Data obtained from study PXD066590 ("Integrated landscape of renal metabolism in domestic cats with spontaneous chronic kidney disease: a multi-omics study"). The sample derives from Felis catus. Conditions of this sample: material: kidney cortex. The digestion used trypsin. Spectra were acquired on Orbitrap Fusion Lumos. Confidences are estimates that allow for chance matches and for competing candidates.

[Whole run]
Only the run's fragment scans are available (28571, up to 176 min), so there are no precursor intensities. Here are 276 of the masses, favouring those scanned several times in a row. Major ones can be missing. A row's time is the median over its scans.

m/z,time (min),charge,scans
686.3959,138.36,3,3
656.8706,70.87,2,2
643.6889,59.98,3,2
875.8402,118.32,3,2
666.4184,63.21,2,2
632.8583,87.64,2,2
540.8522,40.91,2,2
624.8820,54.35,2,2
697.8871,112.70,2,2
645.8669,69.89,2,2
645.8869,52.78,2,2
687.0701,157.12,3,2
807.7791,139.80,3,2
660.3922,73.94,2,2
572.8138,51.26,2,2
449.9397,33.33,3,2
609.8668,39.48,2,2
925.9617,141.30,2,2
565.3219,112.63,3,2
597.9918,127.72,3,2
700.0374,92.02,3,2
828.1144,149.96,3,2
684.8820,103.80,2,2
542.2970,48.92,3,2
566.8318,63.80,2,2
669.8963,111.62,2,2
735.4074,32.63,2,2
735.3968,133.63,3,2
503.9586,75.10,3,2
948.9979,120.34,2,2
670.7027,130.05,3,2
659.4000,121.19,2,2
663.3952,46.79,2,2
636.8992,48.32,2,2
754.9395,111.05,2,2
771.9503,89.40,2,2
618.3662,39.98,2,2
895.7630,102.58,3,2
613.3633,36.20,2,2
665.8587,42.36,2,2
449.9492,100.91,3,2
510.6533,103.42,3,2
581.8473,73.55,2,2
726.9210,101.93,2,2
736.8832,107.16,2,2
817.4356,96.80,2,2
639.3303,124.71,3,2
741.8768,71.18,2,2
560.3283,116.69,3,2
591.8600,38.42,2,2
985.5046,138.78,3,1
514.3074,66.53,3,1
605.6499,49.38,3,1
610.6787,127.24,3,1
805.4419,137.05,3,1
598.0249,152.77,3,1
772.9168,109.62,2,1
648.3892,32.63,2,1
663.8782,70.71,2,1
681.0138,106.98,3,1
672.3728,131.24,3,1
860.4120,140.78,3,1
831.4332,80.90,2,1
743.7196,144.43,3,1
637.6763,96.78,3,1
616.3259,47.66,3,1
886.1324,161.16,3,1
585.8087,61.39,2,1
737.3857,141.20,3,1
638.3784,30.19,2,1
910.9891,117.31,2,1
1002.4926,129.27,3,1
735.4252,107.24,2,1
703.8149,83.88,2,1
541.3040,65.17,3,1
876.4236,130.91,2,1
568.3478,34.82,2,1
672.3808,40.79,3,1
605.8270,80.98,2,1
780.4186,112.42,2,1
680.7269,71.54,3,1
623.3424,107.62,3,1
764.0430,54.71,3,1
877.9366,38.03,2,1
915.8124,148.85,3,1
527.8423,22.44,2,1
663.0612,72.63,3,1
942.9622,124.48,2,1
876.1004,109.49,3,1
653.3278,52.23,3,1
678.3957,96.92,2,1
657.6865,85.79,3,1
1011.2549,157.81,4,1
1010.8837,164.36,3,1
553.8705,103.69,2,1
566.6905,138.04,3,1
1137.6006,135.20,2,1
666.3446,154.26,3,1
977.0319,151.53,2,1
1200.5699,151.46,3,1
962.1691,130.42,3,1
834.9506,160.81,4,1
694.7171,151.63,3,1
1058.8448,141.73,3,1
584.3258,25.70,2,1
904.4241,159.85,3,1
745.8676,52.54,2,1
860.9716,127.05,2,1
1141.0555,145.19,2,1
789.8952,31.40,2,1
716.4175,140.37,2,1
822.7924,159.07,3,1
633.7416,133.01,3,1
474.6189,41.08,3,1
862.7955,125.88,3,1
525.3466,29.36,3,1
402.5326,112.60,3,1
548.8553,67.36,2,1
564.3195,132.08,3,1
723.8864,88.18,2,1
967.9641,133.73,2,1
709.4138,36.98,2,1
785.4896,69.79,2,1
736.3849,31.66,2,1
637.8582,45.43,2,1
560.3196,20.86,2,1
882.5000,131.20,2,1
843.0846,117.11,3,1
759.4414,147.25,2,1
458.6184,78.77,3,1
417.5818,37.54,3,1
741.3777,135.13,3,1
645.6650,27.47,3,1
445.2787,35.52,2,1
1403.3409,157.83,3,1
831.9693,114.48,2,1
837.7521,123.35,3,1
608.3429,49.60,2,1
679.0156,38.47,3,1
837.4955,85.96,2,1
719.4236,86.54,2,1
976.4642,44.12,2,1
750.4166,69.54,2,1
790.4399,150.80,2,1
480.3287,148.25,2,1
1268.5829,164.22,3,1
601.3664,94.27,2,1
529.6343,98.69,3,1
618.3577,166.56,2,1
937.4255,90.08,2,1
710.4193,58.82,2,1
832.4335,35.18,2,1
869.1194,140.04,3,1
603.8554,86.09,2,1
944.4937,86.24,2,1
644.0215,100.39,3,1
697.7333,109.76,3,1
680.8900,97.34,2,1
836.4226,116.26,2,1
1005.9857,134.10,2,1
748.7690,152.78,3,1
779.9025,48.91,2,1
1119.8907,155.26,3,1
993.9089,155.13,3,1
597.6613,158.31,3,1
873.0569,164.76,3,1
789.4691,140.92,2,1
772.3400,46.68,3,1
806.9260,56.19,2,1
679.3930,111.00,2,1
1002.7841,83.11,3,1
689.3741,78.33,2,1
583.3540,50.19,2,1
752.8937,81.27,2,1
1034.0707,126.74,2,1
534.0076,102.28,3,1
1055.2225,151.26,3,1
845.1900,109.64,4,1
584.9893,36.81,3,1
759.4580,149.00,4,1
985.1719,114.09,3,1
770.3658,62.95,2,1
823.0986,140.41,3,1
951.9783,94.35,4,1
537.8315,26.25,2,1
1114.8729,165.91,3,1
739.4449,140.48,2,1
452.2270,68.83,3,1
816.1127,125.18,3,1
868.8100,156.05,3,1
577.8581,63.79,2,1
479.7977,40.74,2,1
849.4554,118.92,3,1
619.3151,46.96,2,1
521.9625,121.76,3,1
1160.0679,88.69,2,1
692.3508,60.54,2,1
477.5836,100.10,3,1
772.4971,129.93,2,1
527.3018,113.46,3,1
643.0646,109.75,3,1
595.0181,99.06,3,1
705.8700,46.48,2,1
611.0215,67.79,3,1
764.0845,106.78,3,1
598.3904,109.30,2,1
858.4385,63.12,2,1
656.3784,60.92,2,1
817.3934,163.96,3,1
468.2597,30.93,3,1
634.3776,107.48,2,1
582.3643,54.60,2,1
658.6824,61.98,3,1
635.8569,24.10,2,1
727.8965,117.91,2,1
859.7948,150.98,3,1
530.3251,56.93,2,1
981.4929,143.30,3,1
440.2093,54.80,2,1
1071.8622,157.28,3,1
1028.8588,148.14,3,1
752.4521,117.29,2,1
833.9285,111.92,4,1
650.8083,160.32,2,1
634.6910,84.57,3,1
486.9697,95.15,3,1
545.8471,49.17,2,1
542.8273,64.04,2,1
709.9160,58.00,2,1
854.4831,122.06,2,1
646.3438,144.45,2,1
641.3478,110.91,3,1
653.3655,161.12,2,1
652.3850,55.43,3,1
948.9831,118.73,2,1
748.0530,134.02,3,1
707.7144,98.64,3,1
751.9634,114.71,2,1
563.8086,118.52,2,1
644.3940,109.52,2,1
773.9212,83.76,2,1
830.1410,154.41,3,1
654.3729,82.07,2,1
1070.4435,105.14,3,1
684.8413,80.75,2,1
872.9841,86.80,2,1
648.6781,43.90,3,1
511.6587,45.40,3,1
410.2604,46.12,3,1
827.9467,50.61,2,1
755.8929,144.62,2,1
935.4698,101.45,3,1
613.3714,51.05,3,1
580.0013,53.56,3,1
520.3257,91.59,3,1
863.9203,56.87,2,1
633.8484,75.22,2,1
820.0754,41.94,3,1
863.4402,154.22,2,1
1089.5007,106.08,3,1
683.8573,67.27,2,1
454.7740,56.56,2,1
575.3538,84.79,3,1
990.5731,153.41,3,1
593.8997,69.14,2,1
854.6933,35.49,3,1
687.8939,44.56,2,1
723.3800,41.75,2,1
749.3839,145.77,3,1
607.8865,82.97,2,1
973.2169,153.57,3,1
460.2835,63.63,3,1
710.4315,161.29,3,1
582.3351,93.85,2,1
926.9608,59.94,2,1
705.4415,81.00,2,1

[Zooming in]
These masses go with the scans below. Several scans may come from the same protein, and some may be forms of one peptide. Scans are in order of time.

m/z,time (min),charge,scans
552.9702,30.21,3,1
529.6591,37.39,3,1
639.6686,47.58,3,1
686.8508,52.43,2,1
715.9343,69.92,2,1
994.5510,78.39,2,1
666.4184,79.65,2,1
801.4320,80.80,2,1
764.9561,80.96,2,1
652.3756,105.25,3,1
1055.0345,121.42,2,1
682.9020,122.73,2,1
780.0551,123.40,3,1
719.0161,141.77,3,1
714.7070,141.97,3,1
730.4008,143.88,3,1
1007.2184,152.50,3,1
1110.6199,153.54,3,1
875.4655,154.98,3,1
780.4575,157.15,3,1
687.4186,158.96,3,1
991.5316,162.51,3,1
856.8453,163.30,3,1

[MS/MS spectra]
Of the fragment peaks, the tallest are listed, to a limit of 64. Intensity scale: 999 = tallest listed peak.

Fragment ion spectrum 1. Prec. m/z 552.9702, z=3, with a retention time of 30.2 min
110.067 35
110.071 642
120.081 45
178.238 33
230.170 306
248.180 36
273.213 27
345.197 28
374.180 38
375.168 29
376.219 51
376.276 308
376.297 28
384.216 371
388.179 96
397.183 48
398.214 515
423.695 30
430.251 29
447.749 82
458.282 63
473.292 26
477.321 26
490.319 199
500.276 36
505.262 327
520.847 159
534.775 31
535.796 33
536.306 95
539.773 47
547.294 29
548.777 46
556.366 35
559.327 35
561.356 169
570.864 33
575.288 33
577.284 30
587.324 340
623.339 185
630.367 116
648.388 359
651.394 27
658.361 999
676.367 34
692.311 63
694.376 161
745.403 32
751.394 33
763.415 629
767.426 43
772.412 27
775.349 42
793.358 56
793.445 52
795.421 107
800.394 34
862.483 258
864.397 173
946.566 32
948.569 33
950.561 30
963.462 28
Labelled peaks: 376.276 = y1+, 490.319 = y2+, 561.356 = y3+, 648.388 = y4+, 763.415 = y5+, 862.483 = y6+, 500.276 = y7++, 535.796 = y8++, 345.197 = b1+, 458.282 = b2+, 587.324 = b3+, 658.361 = b4+, 795.421 = b5+, 398.214 = b5++, 447.749 = b6++, 505.262 = b7++, 548.777 = b8++, 473.292 = y2-NH3+, 745.403 = y5-H2O+, 539.773 = b8-H2O++, 575.288 = b9-H2O++, 559.327 = a3+, 630.367 = a4+, 767.426 = a5+, 547.294 = prec-NH3+++, 110.071 = immonium H, 230.170 = whole tag
Sequences that fit:
1. (tmt)-DLEAHVDSANK(tmt) - firm, 99%
From: Myosin-9 (MYH9, A0ABI7YXZ1)

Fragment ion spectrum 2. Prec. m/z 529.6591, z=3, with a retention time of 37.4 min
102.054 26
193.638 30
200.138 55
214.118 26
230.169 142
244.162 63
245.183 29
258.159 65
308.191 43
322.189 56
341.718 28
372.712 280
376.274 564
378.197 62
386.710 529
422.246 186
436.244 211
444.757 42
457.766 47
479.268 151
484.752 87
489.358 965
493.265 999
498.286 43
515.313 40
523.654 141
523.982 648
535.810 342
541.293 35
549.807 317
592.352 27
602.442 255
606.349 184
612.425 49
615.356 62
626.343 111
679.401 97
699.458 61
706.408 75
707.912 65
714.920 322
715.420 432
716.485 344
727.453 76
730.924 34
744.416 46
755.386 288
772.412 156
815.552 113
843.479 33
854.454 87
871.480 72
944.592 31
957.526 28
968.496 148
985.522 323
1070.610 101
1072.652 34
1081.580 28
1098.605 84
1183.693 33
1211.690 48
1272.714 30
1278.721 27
Labelled peaks: 376.274 = y1+, 489.358 = y2+, 245.183 = y2++, 602.442 = y3+, 716.485 = y4+, 815.552 = y5+, 944.592 = y6+, 1072.652 = y7+, 193.638 = b1++, 515.313 = b2+, 258.159 = b2++, 322.189 = b3++, 772.412 = b4+, 386.710 = b4++, 871.480 = b5+, 436.244 = b5++, 985.522 = b6+, 493.265 = b6++, 1098.605 = b7+, 549.807 = b7++, 1211.690 = b8+, 606.349 = b8++, 699.458 = y4-NH3+, 1183.693 = y8-H2O+, 592.352 = y8-H2O++, 498.286 = b2-NH3+, 626.343 = b3-NH3+, 755.386 = b4-NH3+, 378.197 = b4-NH3++, 854.454 = b5-NH3+, 968.496 = b6-NH3+, 484.752 = b6-NH3++, 1081.580 = b7-NH3+, 541.293 = b7-NH3++, 744.416 = a4+, 957.526 = a6+, 1070.610 = a7+, 523.654 = prec-H2O+++, 523.982 = prec-NH3+++, 214.118 = internal-VN, 102.054 = immonium E, 230.169 = whole tag
Sequences that fit:
1. (tmt)-REQEVNILK(tmt) - firm, 99%
From: Myosin-9 (MYH9, A0ABI7YXZ1)

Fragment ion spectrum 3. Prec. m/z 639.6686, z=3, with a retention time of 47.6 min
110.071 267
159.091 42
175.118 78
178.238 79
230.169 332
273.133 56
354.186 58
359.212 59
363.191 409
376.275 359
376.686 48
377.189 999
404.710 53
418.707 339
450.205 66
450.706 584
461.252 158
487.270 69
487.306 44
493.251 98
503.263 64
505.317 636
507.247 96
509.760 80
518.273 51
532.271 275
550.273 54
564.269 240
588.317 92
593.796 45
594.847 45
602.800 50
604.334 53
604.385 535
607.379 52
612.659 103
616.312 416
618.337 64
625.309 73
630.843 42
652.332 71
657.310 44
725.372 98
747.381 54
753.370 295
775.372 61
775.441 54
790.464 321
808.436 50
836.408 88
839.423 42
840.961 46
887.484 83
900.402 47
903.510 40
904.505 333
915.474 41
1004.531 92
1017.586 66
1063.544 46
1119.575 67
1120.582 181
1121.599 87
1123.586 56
Labelled peaks: 376.275 = y1+, 505.317 = y2+, 604.385 = y3+, 790.464 = y4+, 904.505 = y5+, 1017.586 = y6+, 359.212 = b1+, 487.270 = b2+, 616.312 = b3+, 753.370 = b4+, 377.189 = b4++, 900.402 = b5+, 450.706 = b5++, 507.247 = b6++, 564.269 = b7++, 657.310 = b8++, 487.306 = y2-H2O+, 887.484 = y5-NH3+, 836.408 = b5-CH4SO+, 588.317 = a3+, 725.372 = a4+, 618.337 = prec-CH4SO+++, 110.071 = immonium H, 159.091 = immonium W, 230.169 = whole tag
Sequences that fit:
1. (tmt)-EQEHM(ox)INWVEK(tmt) - firm, 99%
From: ATP synthase subunit b (ATP5PB, A0ABI7Z181)

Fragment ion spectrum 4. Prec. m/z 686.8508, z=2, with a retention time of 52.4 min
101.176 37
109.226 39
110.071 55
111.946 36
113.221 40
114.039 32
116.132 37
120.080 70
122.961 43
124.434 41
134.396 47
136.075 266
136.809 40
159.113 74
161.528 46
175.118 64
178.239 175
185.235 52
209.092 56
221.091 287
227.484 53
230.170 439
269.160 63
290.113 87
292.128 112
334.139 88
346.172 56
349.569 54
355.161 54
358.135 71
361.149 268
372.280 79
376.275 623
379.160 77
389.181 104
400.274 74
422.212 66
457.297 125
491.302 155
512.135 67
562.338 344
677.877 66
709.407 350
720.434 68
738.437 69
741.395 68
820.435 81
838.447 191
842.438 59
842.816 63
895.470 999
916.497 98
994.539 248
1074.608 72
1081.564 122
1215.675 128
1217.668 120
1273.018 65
Labelled peaks: 376.275 = y1+, 491.302 = y2+, 562.338 = y3+, 709.407 = y4+, 838.447 = y5+, 895.470 = y6+, 994.539 = y7+, 1081.564 = y8+, 221.091 = b2+, 292.128 = b3+, 379.160 = b4+, 820.435 = y5-H2O+, 361.149 = b4-H2O+, 334.139 = internal-GEF, 120.080 = immonium F, 136.075 = immonium Y, 230.170 = whole tag
Sequences that fit:
1. YGASVGEFADK(tmt) - firm, 99%
From: ATP synthase subunit b (ATP5PB, A0ABI7Z181)

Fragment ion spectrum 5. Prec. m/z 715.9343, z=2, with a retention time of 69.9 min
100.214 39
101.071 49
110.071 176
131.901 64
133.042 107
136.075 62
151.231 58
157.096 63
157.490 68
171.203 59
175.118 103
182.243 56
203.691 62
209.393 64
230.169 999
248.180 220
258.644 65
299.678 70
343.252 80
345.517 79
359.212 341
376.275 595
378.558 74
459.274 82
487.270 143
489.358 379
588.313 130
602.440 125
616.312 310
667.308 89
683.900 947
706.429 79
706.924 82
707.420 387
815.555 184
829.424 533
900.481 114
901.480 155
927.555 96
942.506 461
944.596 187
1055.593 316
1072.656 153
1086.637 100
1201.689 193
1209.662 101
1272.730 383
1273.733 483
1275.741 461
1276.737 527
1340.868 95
Against scan 2, the neutral mass is about 156.10 Da lighter. Recurring here: scan 2's y1+, y2+, y3+, y5+, y6+ and y7+. Shifted by that mass: that scan's b2+ to 359.212 (b1+ here), b4+ to 616.312 (b3+ here), b6+ to 829.424 (b5+ here), b7+ to 942.506 (b6+ here), b8+ to 1055.593 (b7+ here).
Labelled peaks: 376.275 = y1+, 489.358 = y2+, 602.440 = y3+, 815.555 = y5+, 944.596 = y6+, 1072.656 = y7+, 359.212 = b1+, 487.270 = b2+, 616.312 = b3+, 829.424 = b5+, 942.506 = b6+, 1055.593 = b7+, 459.274 = a2+, 588.313 = a3+, 706.924 = prec-H2O++, 707.420 = prec-NH3++, 101.071 = immonium Q, 230.169 = whole tag
Sequences that fit:
1. (tmt)-EQEVNILK(tmt) - firm, 99%
From: Myosin-9 (MYH9, A0ABI7YXZ1)

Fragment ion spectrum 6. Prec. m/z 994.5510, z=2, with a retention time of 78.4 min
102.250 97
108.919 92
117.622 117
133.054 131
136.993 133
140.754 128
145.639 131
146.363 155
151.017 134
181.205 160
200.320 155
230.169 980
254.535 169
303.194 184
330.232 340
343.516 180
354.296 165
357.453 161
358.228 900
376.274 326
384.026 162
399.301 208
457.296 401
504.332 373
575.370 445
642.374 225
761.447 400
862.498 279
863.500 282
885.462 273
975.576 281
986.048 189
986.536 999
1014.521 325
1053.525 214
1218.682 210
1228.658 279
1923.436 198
Labelled peaks: 376.274 = y1+, 504.332 = y2+, 575.370 = y3+, 761.447 = y4+, 862.498 = y5+, 975.576 = y6+, 358.228 = b1+, 457.296 = b2+, 642.374 = b4+, 885.462 = b6+, 330.232 = a1+, 230.169 = whole tag, 863.500 = y5+ iso1
Sequences that fit:
1. (tmt)-QVGQENQLTWAQK(tmt) - firm, 99%
From: maleylacetoacetate isomerase (GSTZ1, A0ABI7ZNH4)

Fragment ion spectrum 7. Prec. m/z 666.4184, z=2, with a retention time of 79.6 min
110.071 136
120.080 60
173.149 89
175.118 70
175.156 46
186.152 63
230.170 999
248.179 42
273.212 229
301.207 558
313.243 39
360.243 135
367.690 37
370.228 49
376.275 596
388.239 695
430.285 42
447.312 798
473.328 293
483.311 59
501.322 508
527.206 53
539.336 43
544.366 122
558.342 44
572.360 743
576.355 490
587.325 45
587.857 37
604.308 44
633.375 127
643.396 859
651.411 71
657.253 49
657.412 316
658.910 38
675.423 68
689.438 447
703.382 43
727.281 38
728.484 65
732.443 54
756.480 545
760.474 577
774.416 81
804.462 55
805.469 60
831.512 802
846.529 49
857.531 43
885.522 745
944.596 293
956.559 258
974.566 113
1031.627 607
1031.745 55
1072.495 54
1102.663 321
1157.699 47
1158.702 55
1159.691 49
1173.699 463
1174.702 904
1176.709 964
Labelled peaks: 376.275 = y1+, 447.312 = y2+, 576.355 = y3+, 689.438 = y4+, 760.474 = y5+, 831.512 = y6+, 944.596 = y7+, 1031.627 = y8+, 301.207 = b1+, 388.239 = b2+, 501.322 = b3+, 572.360 = b4+, 643.396 = b5+, 756.480 = b6+, 885.522 = b7+, 956.559 = b8+, 430.285 = y2-NH3+, 558.342 = y3-H2O+, 370.228 = b2-H2O+, 483.311 = b3-H2O+, 273.212 = a1+, 360.243 = a2+, 473.328 = a3+, 544.366 = a4+, 728.484 = a6+, 857.531 = a7+, 657.412 = prec-H2O++, 230.170 = whole tag
Sequences that fit:
1. (tmt)-ASIAALEAK(tmt) - firm, 99%
From: Myosin-9 (MYH9, A0ABI7YXZ1)

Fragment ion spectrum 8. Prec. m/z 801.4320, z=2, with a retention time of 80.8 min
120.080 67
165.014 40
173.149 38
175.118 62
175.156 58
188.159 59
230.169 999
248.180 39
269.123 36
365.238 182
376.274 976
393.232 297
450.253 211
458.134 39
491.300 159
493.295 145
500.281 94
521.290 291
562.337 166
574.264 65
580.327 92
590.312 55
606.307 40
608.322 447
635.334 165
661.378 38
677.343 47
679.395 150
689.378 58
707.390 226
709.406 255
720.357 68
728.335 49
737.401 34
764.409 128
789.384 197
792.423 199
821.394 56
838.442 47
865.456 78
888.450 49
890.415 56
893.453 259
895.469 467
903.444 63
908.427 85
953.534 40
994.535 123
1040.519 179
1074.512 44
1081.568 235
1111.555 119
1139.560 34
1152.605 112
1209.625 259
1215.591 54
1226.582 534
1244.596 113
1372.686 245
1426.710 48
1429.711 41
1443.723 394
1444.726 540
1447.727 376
Relative to scan 4, this peptide measures about 229.16 Da heavier. Shared peaks include scan 4's y1+, y2+, y3+, y4+, y5+, y6+, y7+ and y8+. Shifted by that mass: scan 4's b2+ to 450.253, b3+ to 521.290, b4+ to 608.322.
Labelled peaks: 376.274 = y1+, 491.300 = y2+, 562.337 = y3+, 709.406 = y4+, 838.442 = y5+, 895.469 = y6+, 994.535 = y7+, 1081.568 = y8+, 1152.605 = y9+, 1209.625 = y10+, 393.232 = b1+, 450.253 = b2+, 521.290 = b3+, 608.322 = b4+, 707.390 = b5+, 764.409 = b6+, 893.453 = b7+, 1040.519 = b8+, 1111.555 = b9+, 1226.582 = b10+, 590.312 = b4-H2O+, 689.378 = b5-H2O+, 365.238 = a1+, 493.295 = a3+, 580.327 = a4+, 679.395 = a5+, 865.456 = a7+, 792.423 = prec-H2O++, 120.080 = immonium F, 230.169 = whole tag
Sequences that fit:
1. (tmt)-YGASVGEFADK(tmt) - firm, 99%
From: ATP synthase subunit b (ATP5PB, A0ABI7Z181)

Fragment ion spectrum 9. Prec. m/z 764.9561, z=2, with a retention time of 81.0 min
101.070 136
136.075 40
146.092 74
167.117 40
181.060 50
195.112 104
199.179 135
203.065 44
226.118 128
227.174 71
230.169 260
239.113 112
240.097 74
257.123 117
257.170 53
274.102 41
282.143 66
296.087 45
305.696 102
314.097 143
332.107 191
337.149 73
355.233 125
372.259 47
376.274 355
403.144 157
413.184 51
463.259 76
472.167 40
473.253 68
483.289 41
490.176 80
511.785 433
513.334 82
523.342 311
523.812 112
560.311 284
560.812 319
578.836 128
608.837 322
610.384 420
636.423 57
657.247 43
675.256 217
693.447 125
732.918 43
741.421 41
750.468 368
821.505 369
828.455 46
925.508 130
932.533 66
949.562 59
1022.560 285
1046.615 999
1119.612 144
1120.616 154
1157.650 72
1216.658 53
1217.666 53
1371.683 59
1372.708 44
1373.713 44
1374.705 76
Labelled peaks: 376.274 = y1+, 523.342 = y2+, 636.423 = y3+, 693.447 = y4+, 750.468 = y5+, 821.505 = y6+, 949.562 = y7+, 1046.615 = y8+, 523.812 = y8++, 227.174 = b2+, 355.233 = b3+, 483.289 = b4+, 932.533 = y7-NH3+, 1157.650 = y9-NH3+, 199.179 = a2+, 257.123 = internal-QAG, 101.070 = immonium Q, 230.169 = whole tag
Sequences that fit:
1. LLQQPQAGGIFK(tmt) - firm, 99%
From: Regucalcin (RGN, A0ABI7W8U4)

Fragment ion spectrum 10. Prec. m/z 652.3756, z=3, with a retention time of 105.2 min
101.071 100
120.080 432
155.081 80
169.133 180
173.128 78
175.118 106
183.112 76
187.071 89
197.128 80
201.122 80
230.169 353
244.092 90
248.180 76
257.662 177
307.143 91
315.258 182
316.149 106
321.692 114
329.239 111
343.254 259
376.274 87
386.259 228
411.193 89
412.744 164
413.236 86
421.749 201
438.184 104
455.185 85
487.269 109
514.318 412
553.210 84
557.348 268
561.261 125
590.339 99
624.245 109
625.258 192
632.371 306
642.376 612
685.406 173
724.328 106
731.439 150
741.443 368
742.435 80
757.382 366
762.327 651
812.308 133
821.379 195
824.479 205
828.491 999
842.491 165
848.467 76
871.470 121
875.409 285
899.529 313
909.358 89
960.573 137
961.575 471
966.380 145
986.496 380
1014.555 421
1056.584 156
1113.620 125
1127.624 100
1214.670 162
Labelled peaks: 175.118 = y1+, 632.371 = y6+, 731.439 = y7+, 828.491 = y8+, 899.529 = y9+, 1014.555 = y10+, 1113.620 = y11+, 1214.670 = y12+, 386.259 = b2+, 514.318 = b3+, 642.376 = b4+, 741.443 = b5+, 842.491 = b6+, 1056.584 = b8+, 1127.624 = b9+, 824.479 = b6-H2O+, 316.149 = internal-TVD, 101.071 = immonium Q, 230.169 = whole tag
Sequences that fit:
1. (tmt)-GVQQVTVDAPVSSVALR - firm, 98%
From: Regucalcin (RGN, A0ABI7W8U4)

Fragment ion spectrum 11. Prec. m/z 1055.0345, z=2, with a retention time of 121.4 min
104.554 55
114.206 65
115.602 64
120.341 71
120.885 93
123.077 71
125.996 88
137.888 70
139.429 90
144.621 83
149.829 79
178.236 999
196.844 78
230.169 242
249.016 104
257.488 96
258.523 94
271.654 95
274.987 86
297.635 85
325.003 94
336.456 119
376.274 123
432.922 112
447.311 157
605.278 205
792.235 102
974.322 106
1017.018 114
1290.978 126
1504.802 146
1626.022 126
Labelled peaks: 376.274 = y1+, 447.311 = y2+, 1504.802 = y12+, 605.278 = b3+, 230.169 = whole tag
Sequences that fit:
1. (tmt)-MEDGVGC(cam)LEIAEEAK(tmt) - tentative, 60%
From: Myosin-9 (MYH9, A0ABI7YXZ1), if the peptide is right

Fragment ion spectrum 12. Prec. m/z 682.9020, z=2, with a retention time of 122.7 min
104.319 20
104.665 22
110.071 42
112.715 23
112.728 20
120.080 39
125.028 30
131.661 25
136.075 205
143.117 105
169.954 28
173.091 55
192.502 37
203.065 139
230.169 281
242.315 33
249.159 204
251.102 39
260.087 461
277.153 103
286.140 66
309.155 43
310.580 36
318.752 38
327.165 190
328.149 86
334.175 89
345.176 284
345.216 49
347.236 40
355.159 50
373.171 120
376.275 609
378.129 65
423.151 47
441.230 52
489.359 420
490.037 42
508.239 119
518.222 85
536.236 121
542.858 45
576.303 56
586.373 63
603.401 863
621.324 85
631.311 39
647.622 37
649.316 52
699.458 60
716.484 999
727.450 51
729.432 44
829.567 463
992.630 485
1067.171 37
Labelled peaks: 376.275 = y1+, 489.359 = y2+, 603.401 = y3+, 716.484 = y4+, 829.567 = y5+, 992.630 = y6+, 203.065 = b2+, 260.087 = b3+, 373.171 = b4+, 536.236 = b5+, 649.316 = b6+, 586.373 = y3-NH3+, 699.458 = y4-NH3+, 355.159 = b4-H2O+, 518.222 = b5-H2O+, 631.311 = b6-H2O+, 345.176 = a4+, 508.239 = a5+, 621.324 = a6+, 249.159 = internal-IY-CO, 277.153 = internal-IY, 286.140 = internal-DGI, 334.175 = internal-GIY, 136.075 = immonium Y, 230.169 = whole tag
Sequences that fit:
1. SDGIYIINLK(tmt) - firm, 99%
From: Small ribosomal subunit protein uS2 (RPSA, A0ABI7WWY9)

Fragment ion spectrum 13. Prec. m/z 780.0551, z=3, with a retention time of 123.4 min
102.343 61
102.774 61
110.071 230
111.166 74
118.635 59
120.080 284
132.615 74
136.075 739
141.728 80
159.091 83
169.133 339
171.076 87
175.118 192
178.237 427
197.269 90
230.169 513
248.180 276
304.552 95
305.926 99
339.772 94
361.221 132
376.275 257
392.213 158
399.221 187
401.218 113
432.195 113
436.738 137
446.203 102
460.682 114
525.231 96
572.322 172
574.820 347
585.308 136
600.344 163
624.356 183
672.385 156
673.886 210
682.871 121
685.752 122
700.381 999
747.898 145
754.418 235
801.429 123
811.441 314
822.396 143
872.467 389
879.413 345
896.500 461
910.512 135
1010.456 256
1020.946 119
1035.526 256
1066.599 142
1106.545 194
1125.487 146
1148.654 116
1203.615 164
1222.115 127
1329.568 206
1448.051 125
Labelled peaks: 175.118 = y1+, 361.221 = y3+, 822.396 = y8+, 879.413 = y9+, 1010.456 = y10+, 1125.487 = y11+, 1329.568 = y13+, 572.322 = b4+, 700.381 = b5+, 896.500 = b7+, 1066.599 = b9+, 672.385 = a5+, 120.080 = immonium F, 230.169 = whole tag
Sequences that fit:
1. (tmt)-VEGGQPVIGFDMGGTSTDVSR - firm, 99%
From: 5-oxoprolinase, ATP-hydrolysing (OPLAH, A0ABI7VT47)

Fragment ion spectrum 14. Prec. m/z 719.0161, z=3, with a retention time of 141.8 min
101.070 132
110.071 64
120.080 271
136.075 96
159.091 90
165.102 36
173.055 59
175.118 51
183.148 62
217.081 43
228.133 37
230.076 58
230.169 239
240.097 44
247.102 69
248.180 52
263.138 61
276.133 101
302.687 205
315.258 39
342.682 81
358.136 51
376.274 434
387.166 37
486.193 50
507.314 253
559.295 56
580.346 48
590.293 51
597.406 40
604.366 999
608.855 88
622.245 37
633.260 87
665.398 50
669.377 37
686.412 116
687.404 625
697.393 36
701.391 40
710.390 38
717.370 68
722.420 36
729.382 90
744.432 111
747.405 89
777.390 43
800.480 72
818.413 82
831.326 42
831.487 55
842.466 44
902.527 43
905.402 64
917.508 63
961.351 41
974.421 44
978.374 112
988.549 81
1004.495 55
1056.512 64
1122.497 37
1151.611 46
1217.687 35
Labelled peaks: 376.274 = y1+, 507.314 = y2+, 604.366 = y3+, 302.687 = y3++, 831.487 = y5+, 902.527 = y6+, 173.055 = b2+, 230.076 = b3+, 358.136 = b4+, 486.193 = b5+, 633.260 = b6+, 978.374 = b9+, 831.326 = b8-H2O+, 961.351 = b9-NH3+, 217.081 = internal-SE, 228.133 = internal-LN, 276.133 = internal-QF, 101.070 = immonium Q, 120.080 = immonium F, 230.169 = whole tag
Sequences that fit:
1. DGGQQFSEEFQALNPMK(tmt) - firm, 99%
From: maleylacetoacetate isomerase (GSTZ1, A0ABI7ZNH4)

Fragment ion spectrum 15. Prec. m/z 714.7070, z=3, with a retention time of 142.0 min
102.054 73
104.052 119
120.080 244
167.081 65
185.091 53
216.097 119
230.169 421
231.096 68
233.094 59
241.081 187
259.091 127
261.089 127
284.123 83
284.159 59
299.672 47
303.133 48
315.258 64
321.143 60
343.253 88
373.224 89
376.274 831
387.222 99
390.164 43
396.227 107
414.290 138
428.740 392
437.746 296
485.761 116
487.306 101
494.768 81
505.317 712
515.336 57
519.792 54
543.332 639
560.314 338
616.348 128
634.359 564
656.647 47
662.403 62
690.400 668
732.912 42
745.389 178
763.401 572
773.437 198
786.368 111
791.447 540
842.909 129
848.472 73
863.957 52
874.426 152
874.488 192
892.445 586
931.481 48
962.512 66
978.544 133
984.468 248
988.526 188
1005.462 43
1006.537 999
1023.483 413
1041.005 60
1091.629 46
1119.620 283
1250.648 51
Labelled peaks: 376.274 = y1+, 505.317 = y2+, 634.359 = y3+, 763.401 = y4+, 892.445 = y5+, 1023.483 = y6+, 343.253 = b1+, 414.290 = b2+, 543.332 = b3+, 690.400 = b4+, 791.447 = b5+, 1006.537 = b7+, 1119.620 = b8+, 487.306 = y2-H2O+, 616.348 = y3-H2O+, 745.389 = y4-H2O+, 874.426 = y5-H2O+, 773.437 = b5-H2O+, 874.488 = b6-H2O+, 988.526 = b7-H2O+, 315.258 = a1+, 515.336 = a3+, 662.403 = a4+, 978.544 = a7+, 1091.629 = a8+, 216.097 = internal-TN, 231.096 = internal-EE-CO, 233.094 = internal-ME-CO, 241.081 = internal-EE-H2O, 259.091 = internal-EE, 261.089 = internal-ME, 102.054 = immonium E, 104.052 = immonium M, 120.080 = immonium F, 230.169 = whole tag
Sequences that fit:
1. (tmt)-IAEFTTNLMEEEEK(tmt) - firm, 99%
From: Myosin-9 (MYH9, A0ABI7YXZ1)

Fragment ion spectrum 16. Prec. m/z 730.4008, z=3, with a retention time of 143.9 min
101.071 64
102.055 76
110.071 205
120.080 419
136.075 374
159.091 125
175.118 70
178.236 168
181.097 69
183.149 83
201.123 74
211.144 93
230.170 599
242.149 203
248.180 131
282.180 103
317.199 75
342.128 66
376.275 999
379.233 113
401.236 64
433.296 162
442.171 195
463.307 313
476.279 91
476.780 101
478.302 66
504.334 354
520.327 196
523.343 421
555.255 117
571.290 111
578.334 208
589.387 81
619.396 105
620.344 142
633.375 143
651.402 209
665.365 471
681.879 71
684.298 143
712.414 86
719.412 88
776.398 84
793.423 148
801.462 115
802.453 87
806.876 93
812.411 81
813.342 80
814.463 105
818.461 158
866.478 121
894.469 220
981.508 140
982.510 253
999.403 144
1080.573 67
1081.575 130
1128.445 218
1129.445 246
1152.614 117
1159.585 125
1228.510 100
Labelled peaks: 376.275 = y1+, 463.307 = y2+, 578.334 = y3+, 665.365 = y4+, 793.423 = y5+, 894.469 = y6+, 242.149 = b2+, 812.411 = b7+, 776.398 = y5-NH3+, 101.071 = immonium Q, 102.055 = immonium E, 230.170 = whole tag
Sequences that fit:
1. LQVELDNVTGLLTQSDSK(tmt) - good, 90%
From: Myosin-9 (MYH9, A0ABI7YXZ1)

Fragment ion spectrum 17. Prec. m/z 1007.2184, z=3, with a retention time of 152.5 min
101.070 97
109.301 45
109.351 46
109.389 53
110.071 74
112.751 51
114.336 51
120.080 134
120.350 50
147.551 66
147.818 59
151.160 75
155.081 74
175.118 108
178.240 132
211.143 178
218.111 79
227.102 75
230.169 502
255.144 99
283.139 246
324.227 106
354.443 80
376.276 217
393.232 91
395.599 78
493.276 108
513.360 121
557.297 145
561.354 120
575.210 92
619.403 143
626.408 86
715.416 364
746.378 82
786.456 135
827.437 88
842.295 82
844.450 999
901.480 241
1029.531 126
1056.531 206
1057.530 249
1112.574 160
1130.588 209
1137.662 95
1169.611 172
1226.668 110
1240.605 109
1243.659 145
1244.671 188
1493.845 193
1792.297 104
Labelled peaks: 175.118 = y1+, 844.450 = y8+, 1056.531 = y10+, 1169.611 = y11+, 513.360 = b3+, 715.416 = b5+, 786.456 = b6+, 901.480 = b7+, 1029.531 = b8+, 1130.588 = b9+, 1243.659 = b10+, 1112.574 = b9-H2O+, 155.081 = internal-PG, 211.143 = internal-LP, 283.139 = internal-PGQ, 324.227 = internal-PII, 493.276 = internal-PGQPI, 101.070 = immonium Q, 230.169 = whole tag, 1057.530 = y10+ iso1, 1244.671 = b10+ iso1
Sequences that fit:
1. (tmt)-LVASDADQTLPGQPIILPDPGVSLTDR via the M+2 peak - good, 90%
From: IRF tryptophan pentad repeat domain-containing protein (IRF3, A0ABI7ZN67)

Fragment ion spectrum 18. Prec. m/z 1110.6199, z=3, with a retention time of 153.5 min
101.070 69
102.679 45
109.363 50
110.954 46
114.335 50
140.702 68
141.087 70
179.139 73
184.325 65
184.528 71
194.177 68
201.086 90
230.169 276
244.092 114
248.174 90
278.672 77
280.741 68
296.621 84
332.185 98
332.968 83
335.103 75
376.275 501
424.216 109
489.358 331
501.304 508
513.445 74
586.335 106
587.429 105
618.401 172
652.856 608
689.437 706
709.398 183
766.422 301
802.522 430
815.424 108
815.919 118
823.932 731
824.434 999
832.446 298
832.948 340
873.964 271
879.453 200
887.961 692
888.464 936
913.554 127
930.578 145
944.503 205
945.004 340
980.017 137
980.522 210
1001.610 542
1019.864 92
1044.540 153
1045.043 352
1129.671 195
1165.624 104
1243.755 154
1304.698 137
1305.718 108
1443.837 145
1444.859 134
Labelled peaks: 376.275 = y1+, 489.358 = y2+, 618.401 = y3+, 689.437 = y4+, 802.522 = y5+, 930.578 = y6+, 1129.671 = y8+, 587.429 = b1+, 501.304 = b5++, 1304.698 = b8+, 652.856 = b8++, 709.398 = b9++, 766.422 = b10++, 823.932 = b11++, 887.961 = b12++, 944.503 = b13++, 980.017 = b14++, 1044.540 = b15++, 913.554 = y6-NH3+, 586.335 = b7-H2O++, 815.424 = b11-NH3++, 879.453 = b12-NH3++, 201.086 = internal-AE, 244.092 = internal-DQ, 101.070 = immonium Q, 230.169 = whole tag, 815.919 = b11-NH3++ iso1, 824.434 = b11++ iso1, 888.464 = b12++ iso1, 945.004 = b13++ iso1, 980.522 = b14++ iso1, 1045.043 = b15++ iso1
Sequences that fit:
1. (tmt)-K(tmt)LEGDSTDLNDQIAELQAQIAELK(tmt) - firm, 99%
From: Myosin-9 (MYH9, A0ABI7YXZ1)

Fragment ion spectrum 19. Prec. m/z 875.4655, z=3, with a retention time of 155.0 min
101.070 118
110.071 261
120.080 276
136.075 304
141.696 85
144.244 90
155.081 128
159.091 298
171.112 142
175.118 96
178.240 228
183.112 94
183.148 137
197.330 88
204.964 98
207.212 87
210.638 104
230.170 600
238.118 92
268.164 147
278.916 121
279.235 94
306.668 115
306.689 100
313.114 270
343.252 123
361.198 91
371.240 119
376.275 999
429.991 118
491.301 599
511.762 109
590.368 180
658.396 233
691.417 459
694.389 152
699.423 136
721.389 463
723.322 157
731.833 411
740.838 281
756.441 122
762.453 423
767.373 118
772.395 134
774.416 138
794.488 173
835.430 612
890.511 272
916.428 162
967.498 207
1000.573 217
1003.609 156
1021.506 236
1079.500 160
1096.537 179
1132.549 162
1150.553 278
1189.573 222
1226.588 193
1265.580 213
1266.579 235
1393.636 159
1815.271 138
Labelled peaks: 376.275 = y1+, 491.301 = y2+, 590.368 = y3+, 691.417 = y4+, 762.453 = y5+, 721.389 = b4+, 835.430 = b5+, 1021.506 = b6+, 1150.553 = b7+, 1265.580 = b8+, 1393.636 = b9+, 1132.549 = b7-H2O+, 101.070 = immonium Q, 120.080 = immonium F, 159.091 = immonium W, 230.170 = whole tag, 1266.579 = b8+ iso1
Sequences that fit:
1. (tmt)-FC(cam)ALNWEDQSVAVLATVDK(tmt) - firm, 99%
From: Regucalcin (RGN, A0ABI7W8U4)

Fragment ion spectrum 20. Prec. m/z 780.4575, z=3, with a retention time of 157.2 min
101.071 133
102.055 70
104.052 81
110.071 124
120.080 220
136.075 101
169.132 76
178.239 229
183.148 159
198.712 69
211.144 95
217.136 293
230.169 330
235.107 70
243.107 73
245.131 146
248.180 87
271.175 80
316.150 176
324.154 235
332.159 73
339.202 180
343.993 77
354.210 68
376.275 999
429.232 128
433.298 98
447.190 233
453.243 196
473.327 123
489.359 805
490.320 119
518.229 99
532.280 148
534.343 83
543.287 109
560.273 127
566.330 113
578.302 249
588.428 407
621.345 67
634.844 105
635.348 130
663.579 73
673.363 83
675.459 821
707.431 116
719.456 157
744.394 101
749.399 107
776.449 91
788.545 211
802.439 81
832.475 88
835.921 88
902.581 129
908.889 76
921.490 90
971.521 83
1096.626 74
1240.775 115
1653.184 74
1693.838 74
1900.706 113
Labelled peaks: 376.275 = y1+, 489.359 = y2+, 588.428 = y3+, 675.459 = y4+, 788.545 = y5+, 902.581 = y6+, 1240.775 = y9+, 245.131 = b2+, 332.159 = b3+, 447.190 = b4+, 560.273 = b5+, 673.363 = b6+, 744.394 = b7+, 971.521 = b10+, 217.136 = a2+, 532.280 = a5+, 183.148 = internal-PL-CO, 211.144 = internal-PL, 243.107 = internal-QN, 316.150 = internal-ISD, 339.202 = internal-IQP, 429.232 = internal-ISDL, 453.243 = internal-PLQN, 566.330 = internal-PLQNL, 101.071 = immonium Q, 104.052 = immonium M, 230.169 = whole tag
Sequences that fit:
1. MISDLIAGGIQPLQNLSVLK(tmt) - firm, 99%
From: maleylacetoacetate isomerase (GSTZ1, A0ABI7ZNH4)

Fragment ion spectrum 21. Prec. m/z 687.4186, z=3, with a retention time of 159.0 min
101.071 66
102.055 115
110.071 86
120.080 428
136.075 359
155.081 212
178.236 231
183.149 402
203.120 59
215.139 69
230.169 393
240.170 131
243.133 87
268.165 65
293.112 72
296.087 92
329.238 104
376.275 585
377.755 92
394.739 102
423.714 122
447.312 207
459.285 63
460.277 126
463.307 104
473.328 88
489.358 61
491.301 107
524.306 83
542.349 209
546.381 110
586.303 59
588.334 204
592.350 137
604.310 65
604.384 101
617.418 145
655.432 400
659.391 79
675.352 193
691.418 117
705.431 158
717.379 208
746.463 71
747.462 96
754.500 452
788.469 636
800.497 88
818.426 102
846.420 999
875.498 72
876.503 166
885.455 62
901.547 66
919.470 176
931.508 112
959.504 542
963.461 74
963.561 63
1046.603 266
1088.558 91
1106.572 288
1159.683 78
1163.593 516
Labelled peaks: 376.275 = y1+, 491.301 = y2+, 604.384 = y3+, 691.418 = y4+, 788.469 = y5+, 394.739 = y5++, 901.547 = y6+, 542.349 = b4+, 655.432 = b5+, 754.500 = b6+, 1046.603 = b8+, 1159.683 = b9+, 102.055 = immonium E, 136.075 = immonium Y, 230.169 = whole tag
Sequences that fit:
1. (tmt)-AAGILVYELLPSLDK(tmt) - firm, 99%
From: N-acetyl-alpha-glucosaminidase (NAGLU, A0ABI7X4W2)

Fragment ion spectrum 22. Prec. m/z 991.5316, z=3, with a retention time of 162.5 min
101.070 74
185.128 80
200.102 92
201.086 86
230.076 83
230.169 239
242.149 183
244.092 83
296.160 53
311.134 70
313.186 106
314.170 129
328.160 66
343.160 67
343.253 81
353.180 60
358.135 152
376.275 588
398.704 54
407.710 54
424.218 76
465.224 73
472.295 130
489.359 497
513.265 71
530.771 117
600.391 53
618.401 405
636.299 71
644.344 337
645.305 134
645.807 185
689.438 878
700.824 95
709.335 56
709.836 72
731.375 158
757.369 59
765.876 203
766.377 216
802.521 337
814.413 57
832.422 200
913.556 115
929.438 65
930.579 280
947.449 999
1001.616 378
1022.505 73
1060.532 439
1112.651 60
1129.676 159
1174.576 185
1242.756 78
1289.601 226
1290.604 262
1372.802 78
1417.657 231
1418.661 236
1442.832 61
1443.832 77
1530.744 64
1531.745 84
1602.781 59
Compared with scan 18, the neutral mass is about 357.26 Da lighter. The peaks in common include that scan's y1+, y2+, y3+, y4+, y5+, y6+ and y8+. Moved by the same mass: that scan's b8+ to 947.449 (b7+ here).
Labelled peaks: 376.275 = y1+, 489.359 = y2+, 618.401 = y3+, 689.438 = y4+, 802.521 = y5+, 930.579 = y6+, 1001.616 = y7+, 1129.676 = y8+, 1242.756 = y9+, 1442.832 = y11+, 343.253 = b1+, 472.295 = b2+, 644.344 = b4+, 731.375 = b5+, 832.422 = b6+, 947.449 = b7+, 1060.532 = b8+, 1174.576 = b9+, 1289.601 = b10+, 1417.657 = b11+, 1530.744 = b12+, 600.391 = y3-H2O+, 913.556 = y6-NH3+, 1112.651 = y8-NH3+, 814.413 = b6-H2O+, 929.438 = b7-H2O+, 185.128 = internal-IA, 200.102 = internal-QA, 201.086 = internal-AE, 230.076 = internal-ND, 242.149 = internal-QI, 244.092 = internal-DQ, 296.160 = internal-IAE-H2O, 313.186 = internal-QIA, 314.170 = internal-IAE, 328.160 = internal-QAQ, 343.160 = internal-DLN, 358.135 = internal-NDQ, 101.070 = immonium Q, 230.169 = whole tag, 1290.604 = b10+ iso1, 1418.661 = b11+ iso1, 1443.832 = y11+ iso1, 1531.745 = b12+ iso1
Sequences that fit:
1. (tmt)-LEGDSTDLNDQIAELQAQIAELK(tmt) - firm, 99%
From: Myosin-9 (MYH9, A0ABI7YXZ1)

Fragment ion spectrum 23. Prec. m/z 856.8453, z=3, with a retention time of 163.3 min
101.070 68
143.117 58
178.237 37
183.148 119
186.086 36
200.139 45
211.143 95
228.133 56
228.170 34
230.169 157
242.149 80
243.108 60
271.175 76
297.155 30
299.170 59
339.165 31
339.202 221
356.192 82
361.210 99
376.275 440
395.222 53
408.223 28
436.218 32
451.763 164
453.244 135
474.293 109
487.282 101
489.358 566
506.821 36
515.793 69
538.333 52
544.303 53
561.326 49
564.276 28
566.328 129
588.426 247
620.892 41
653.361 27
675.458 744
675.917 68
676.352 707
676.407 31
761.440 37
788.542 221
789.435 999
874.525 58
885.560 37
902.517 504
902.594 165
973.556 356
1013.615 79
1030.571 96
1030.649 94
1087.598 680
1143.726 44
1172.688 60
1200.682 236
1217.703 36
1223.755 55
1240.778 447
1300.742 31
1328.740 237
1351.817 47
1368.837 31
Compared with scan 20, this peptide measures about 229.16 Da heavier. Recurring here: scan 20's y1+, y2+, y3+, y4+, y5+ and y9+. Moved by the same mass: that scan's b2+ to 474.293, b3+ to 561.326, b4+ to 676.352, b5+ to 789.435, b6+ to 902.517.
Labelled peaks: 376.275 = y1+, 489.358 = y2+, 588.426 = y3+, 675.458 = y4+, 788.542 = y5+, 1030.649 = y7+, 1143.726 = y8+, 1240.778 = y9+, 620.892 = y9++, 1368.837 = y10+, 361.210 = b1+, 474.293 = b2+, 561.326 = b3+, 676.352 = b4+, 789.435 = b5+, 902.517 = b6+, 973.556 = b7+, 1030.571 = b8+, 1087.598 = b9+, 1200.682 = b10+, 1328.740 = b11+, 885.560 = y6-NH3+, 1013.615 = y7-NH3+, 506.821 = y7-H2O++, 1223.755 = y9-NH3+, 1351.817 = y10-NH3+, 675.917 = y10-H2O++, 676.407 = y10-NH3++, 761.440 = a5+, 874.525 = a6+, 1172.688 = a10+, 1300.742 = a11+, 183.148 = internal-PL-CO, 186.086 = internal-AGG, 200.139 = internal-NL-CO, 211.143 = internal-PL, 228.133 = internal-NL, 242.149 = internal-IQ, 243.108 = internal-QN, 299.170 = internal-GIQ, 339.202 = internal-IQP, 356.192 = internal-LQN, 453.244 = internal-PLQN, 566.328 = internal-PLQNL, 653.361 = internal-PLQNLS, 101.070 = immonium Q, 230.169 = whole tag
Sequences that fit:
1. (tmt)-MISDLIAGGIQPLQNLSVLK(tmt) - firm, 99%
From: maleylacetoacetate isomerase (GSTZ1, A0ABI7ZNH4)

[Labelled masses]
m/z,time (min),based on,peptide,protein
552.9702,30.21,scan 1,(tmt)-DLEAHVDSANK(tmt),MYH9
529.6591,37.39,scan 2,(tmt)-REQEVNILK(tmt),MYH9
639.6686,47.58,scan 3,(tmt)-EQEHM(ox)INWVEK(tmt),ATP5PB
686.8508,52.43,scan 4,YGASVGEFADK(tmt),ATP5PB
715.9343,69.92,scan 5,(tmt)-EQEVNILK(tmt),MYH9
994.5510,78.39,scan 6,(tmt)-QVGQENQLTWAQK(tmt),GSTZ1
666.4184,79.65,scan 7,(tmt)-ASIAALEAK(tmt),MYH9
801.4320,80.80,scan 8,(tmt)-YGASVGEFADK(tmt),ATP5PB
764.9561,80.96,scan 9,LLQQPQAGGIFK(tmt),RGN
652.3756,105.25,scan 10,(tmt)-GVQQVTVDAPVSSVALR,RGN
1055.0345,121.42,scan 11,(tmt)-MEDGVGC(cam)LEIAEEAK(tmt) (uncertain),"MYH9, if the peptide is right"
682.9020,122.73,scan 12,SDGIYIINLK(tmt),RPSA
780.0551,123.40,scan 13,(tmt)-VEGGQPVIGFDMGGTSTDVSR,OPLAH
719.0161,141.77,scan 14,DGGQQFSEEFQALNPMK(tmt),GSTZ1
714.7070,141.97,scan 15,(tmt)-IAEFTTNLMEEEEK(tmt),MYH9
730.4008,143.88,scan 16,LQVELDNVTGLLTQSDSK(tmt),MYH9
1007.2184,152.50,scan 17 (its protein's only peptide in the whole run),(tmt)-LVASDADQTLPGQPIILPDPGVSLTDR via the M+2 peak,IRF3 (rests on one peptide)
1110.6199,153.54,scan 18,(tmt)-K(tmt)LEGDSTDLNDQIAELQAQIAELK(tmt),MYH9
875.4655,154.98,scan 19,(tmt)-FC(cam)ALNWEDQSVAVLATVDK(tmt),RGN
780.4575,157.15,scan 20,MISDLIAGGIQPLQNLSVLK(tmt),GSTZ1
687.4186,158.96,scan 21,(tmt)-AAGILVYELLPSLDK(tmt),NAGLU
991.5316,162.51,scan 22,(tmt)-LEGDSTDLNDQIAELQAQIAELK(tmt),MYH9
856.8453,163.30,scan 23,(tmt)-MISDLIAGGIQPLQNLSVLK(tmt),GSTZ1

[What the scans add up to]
- Scans 1, 2, 5, 7, 15, 16, 18 and 22: 8 peptides of Myosin-9 (MYH9, A0ABI7YXZ1). These scans cover residues 1022-1035, 1073-1096, 1186-1194, 1299-1316, 1642-1652 and 1828-1836 of its 1981 residues. Scan 11 may belong here too.
- Scans 3, 4 and 8: 2 peptides of ATP synthase subunit b (ATP5PB, A0ABI7Z181). These scans cover residues 146-156 and 241-251 of its 286 residues.
- Scans 6, 14, 20 and 23: 3 peptides of maleylacetoacetate isomerase (GSTZ1, A0ABI7ZNH4). These scans cover residues 42-58 and 102-134 of its 217 residues.
- Scans 9, 10 and 19: 3 peptides of Regucalcin (RGN, A0ABI7W8U4). These scans cover residues 134-150, 163-181 and 358-369 of its 385 residues.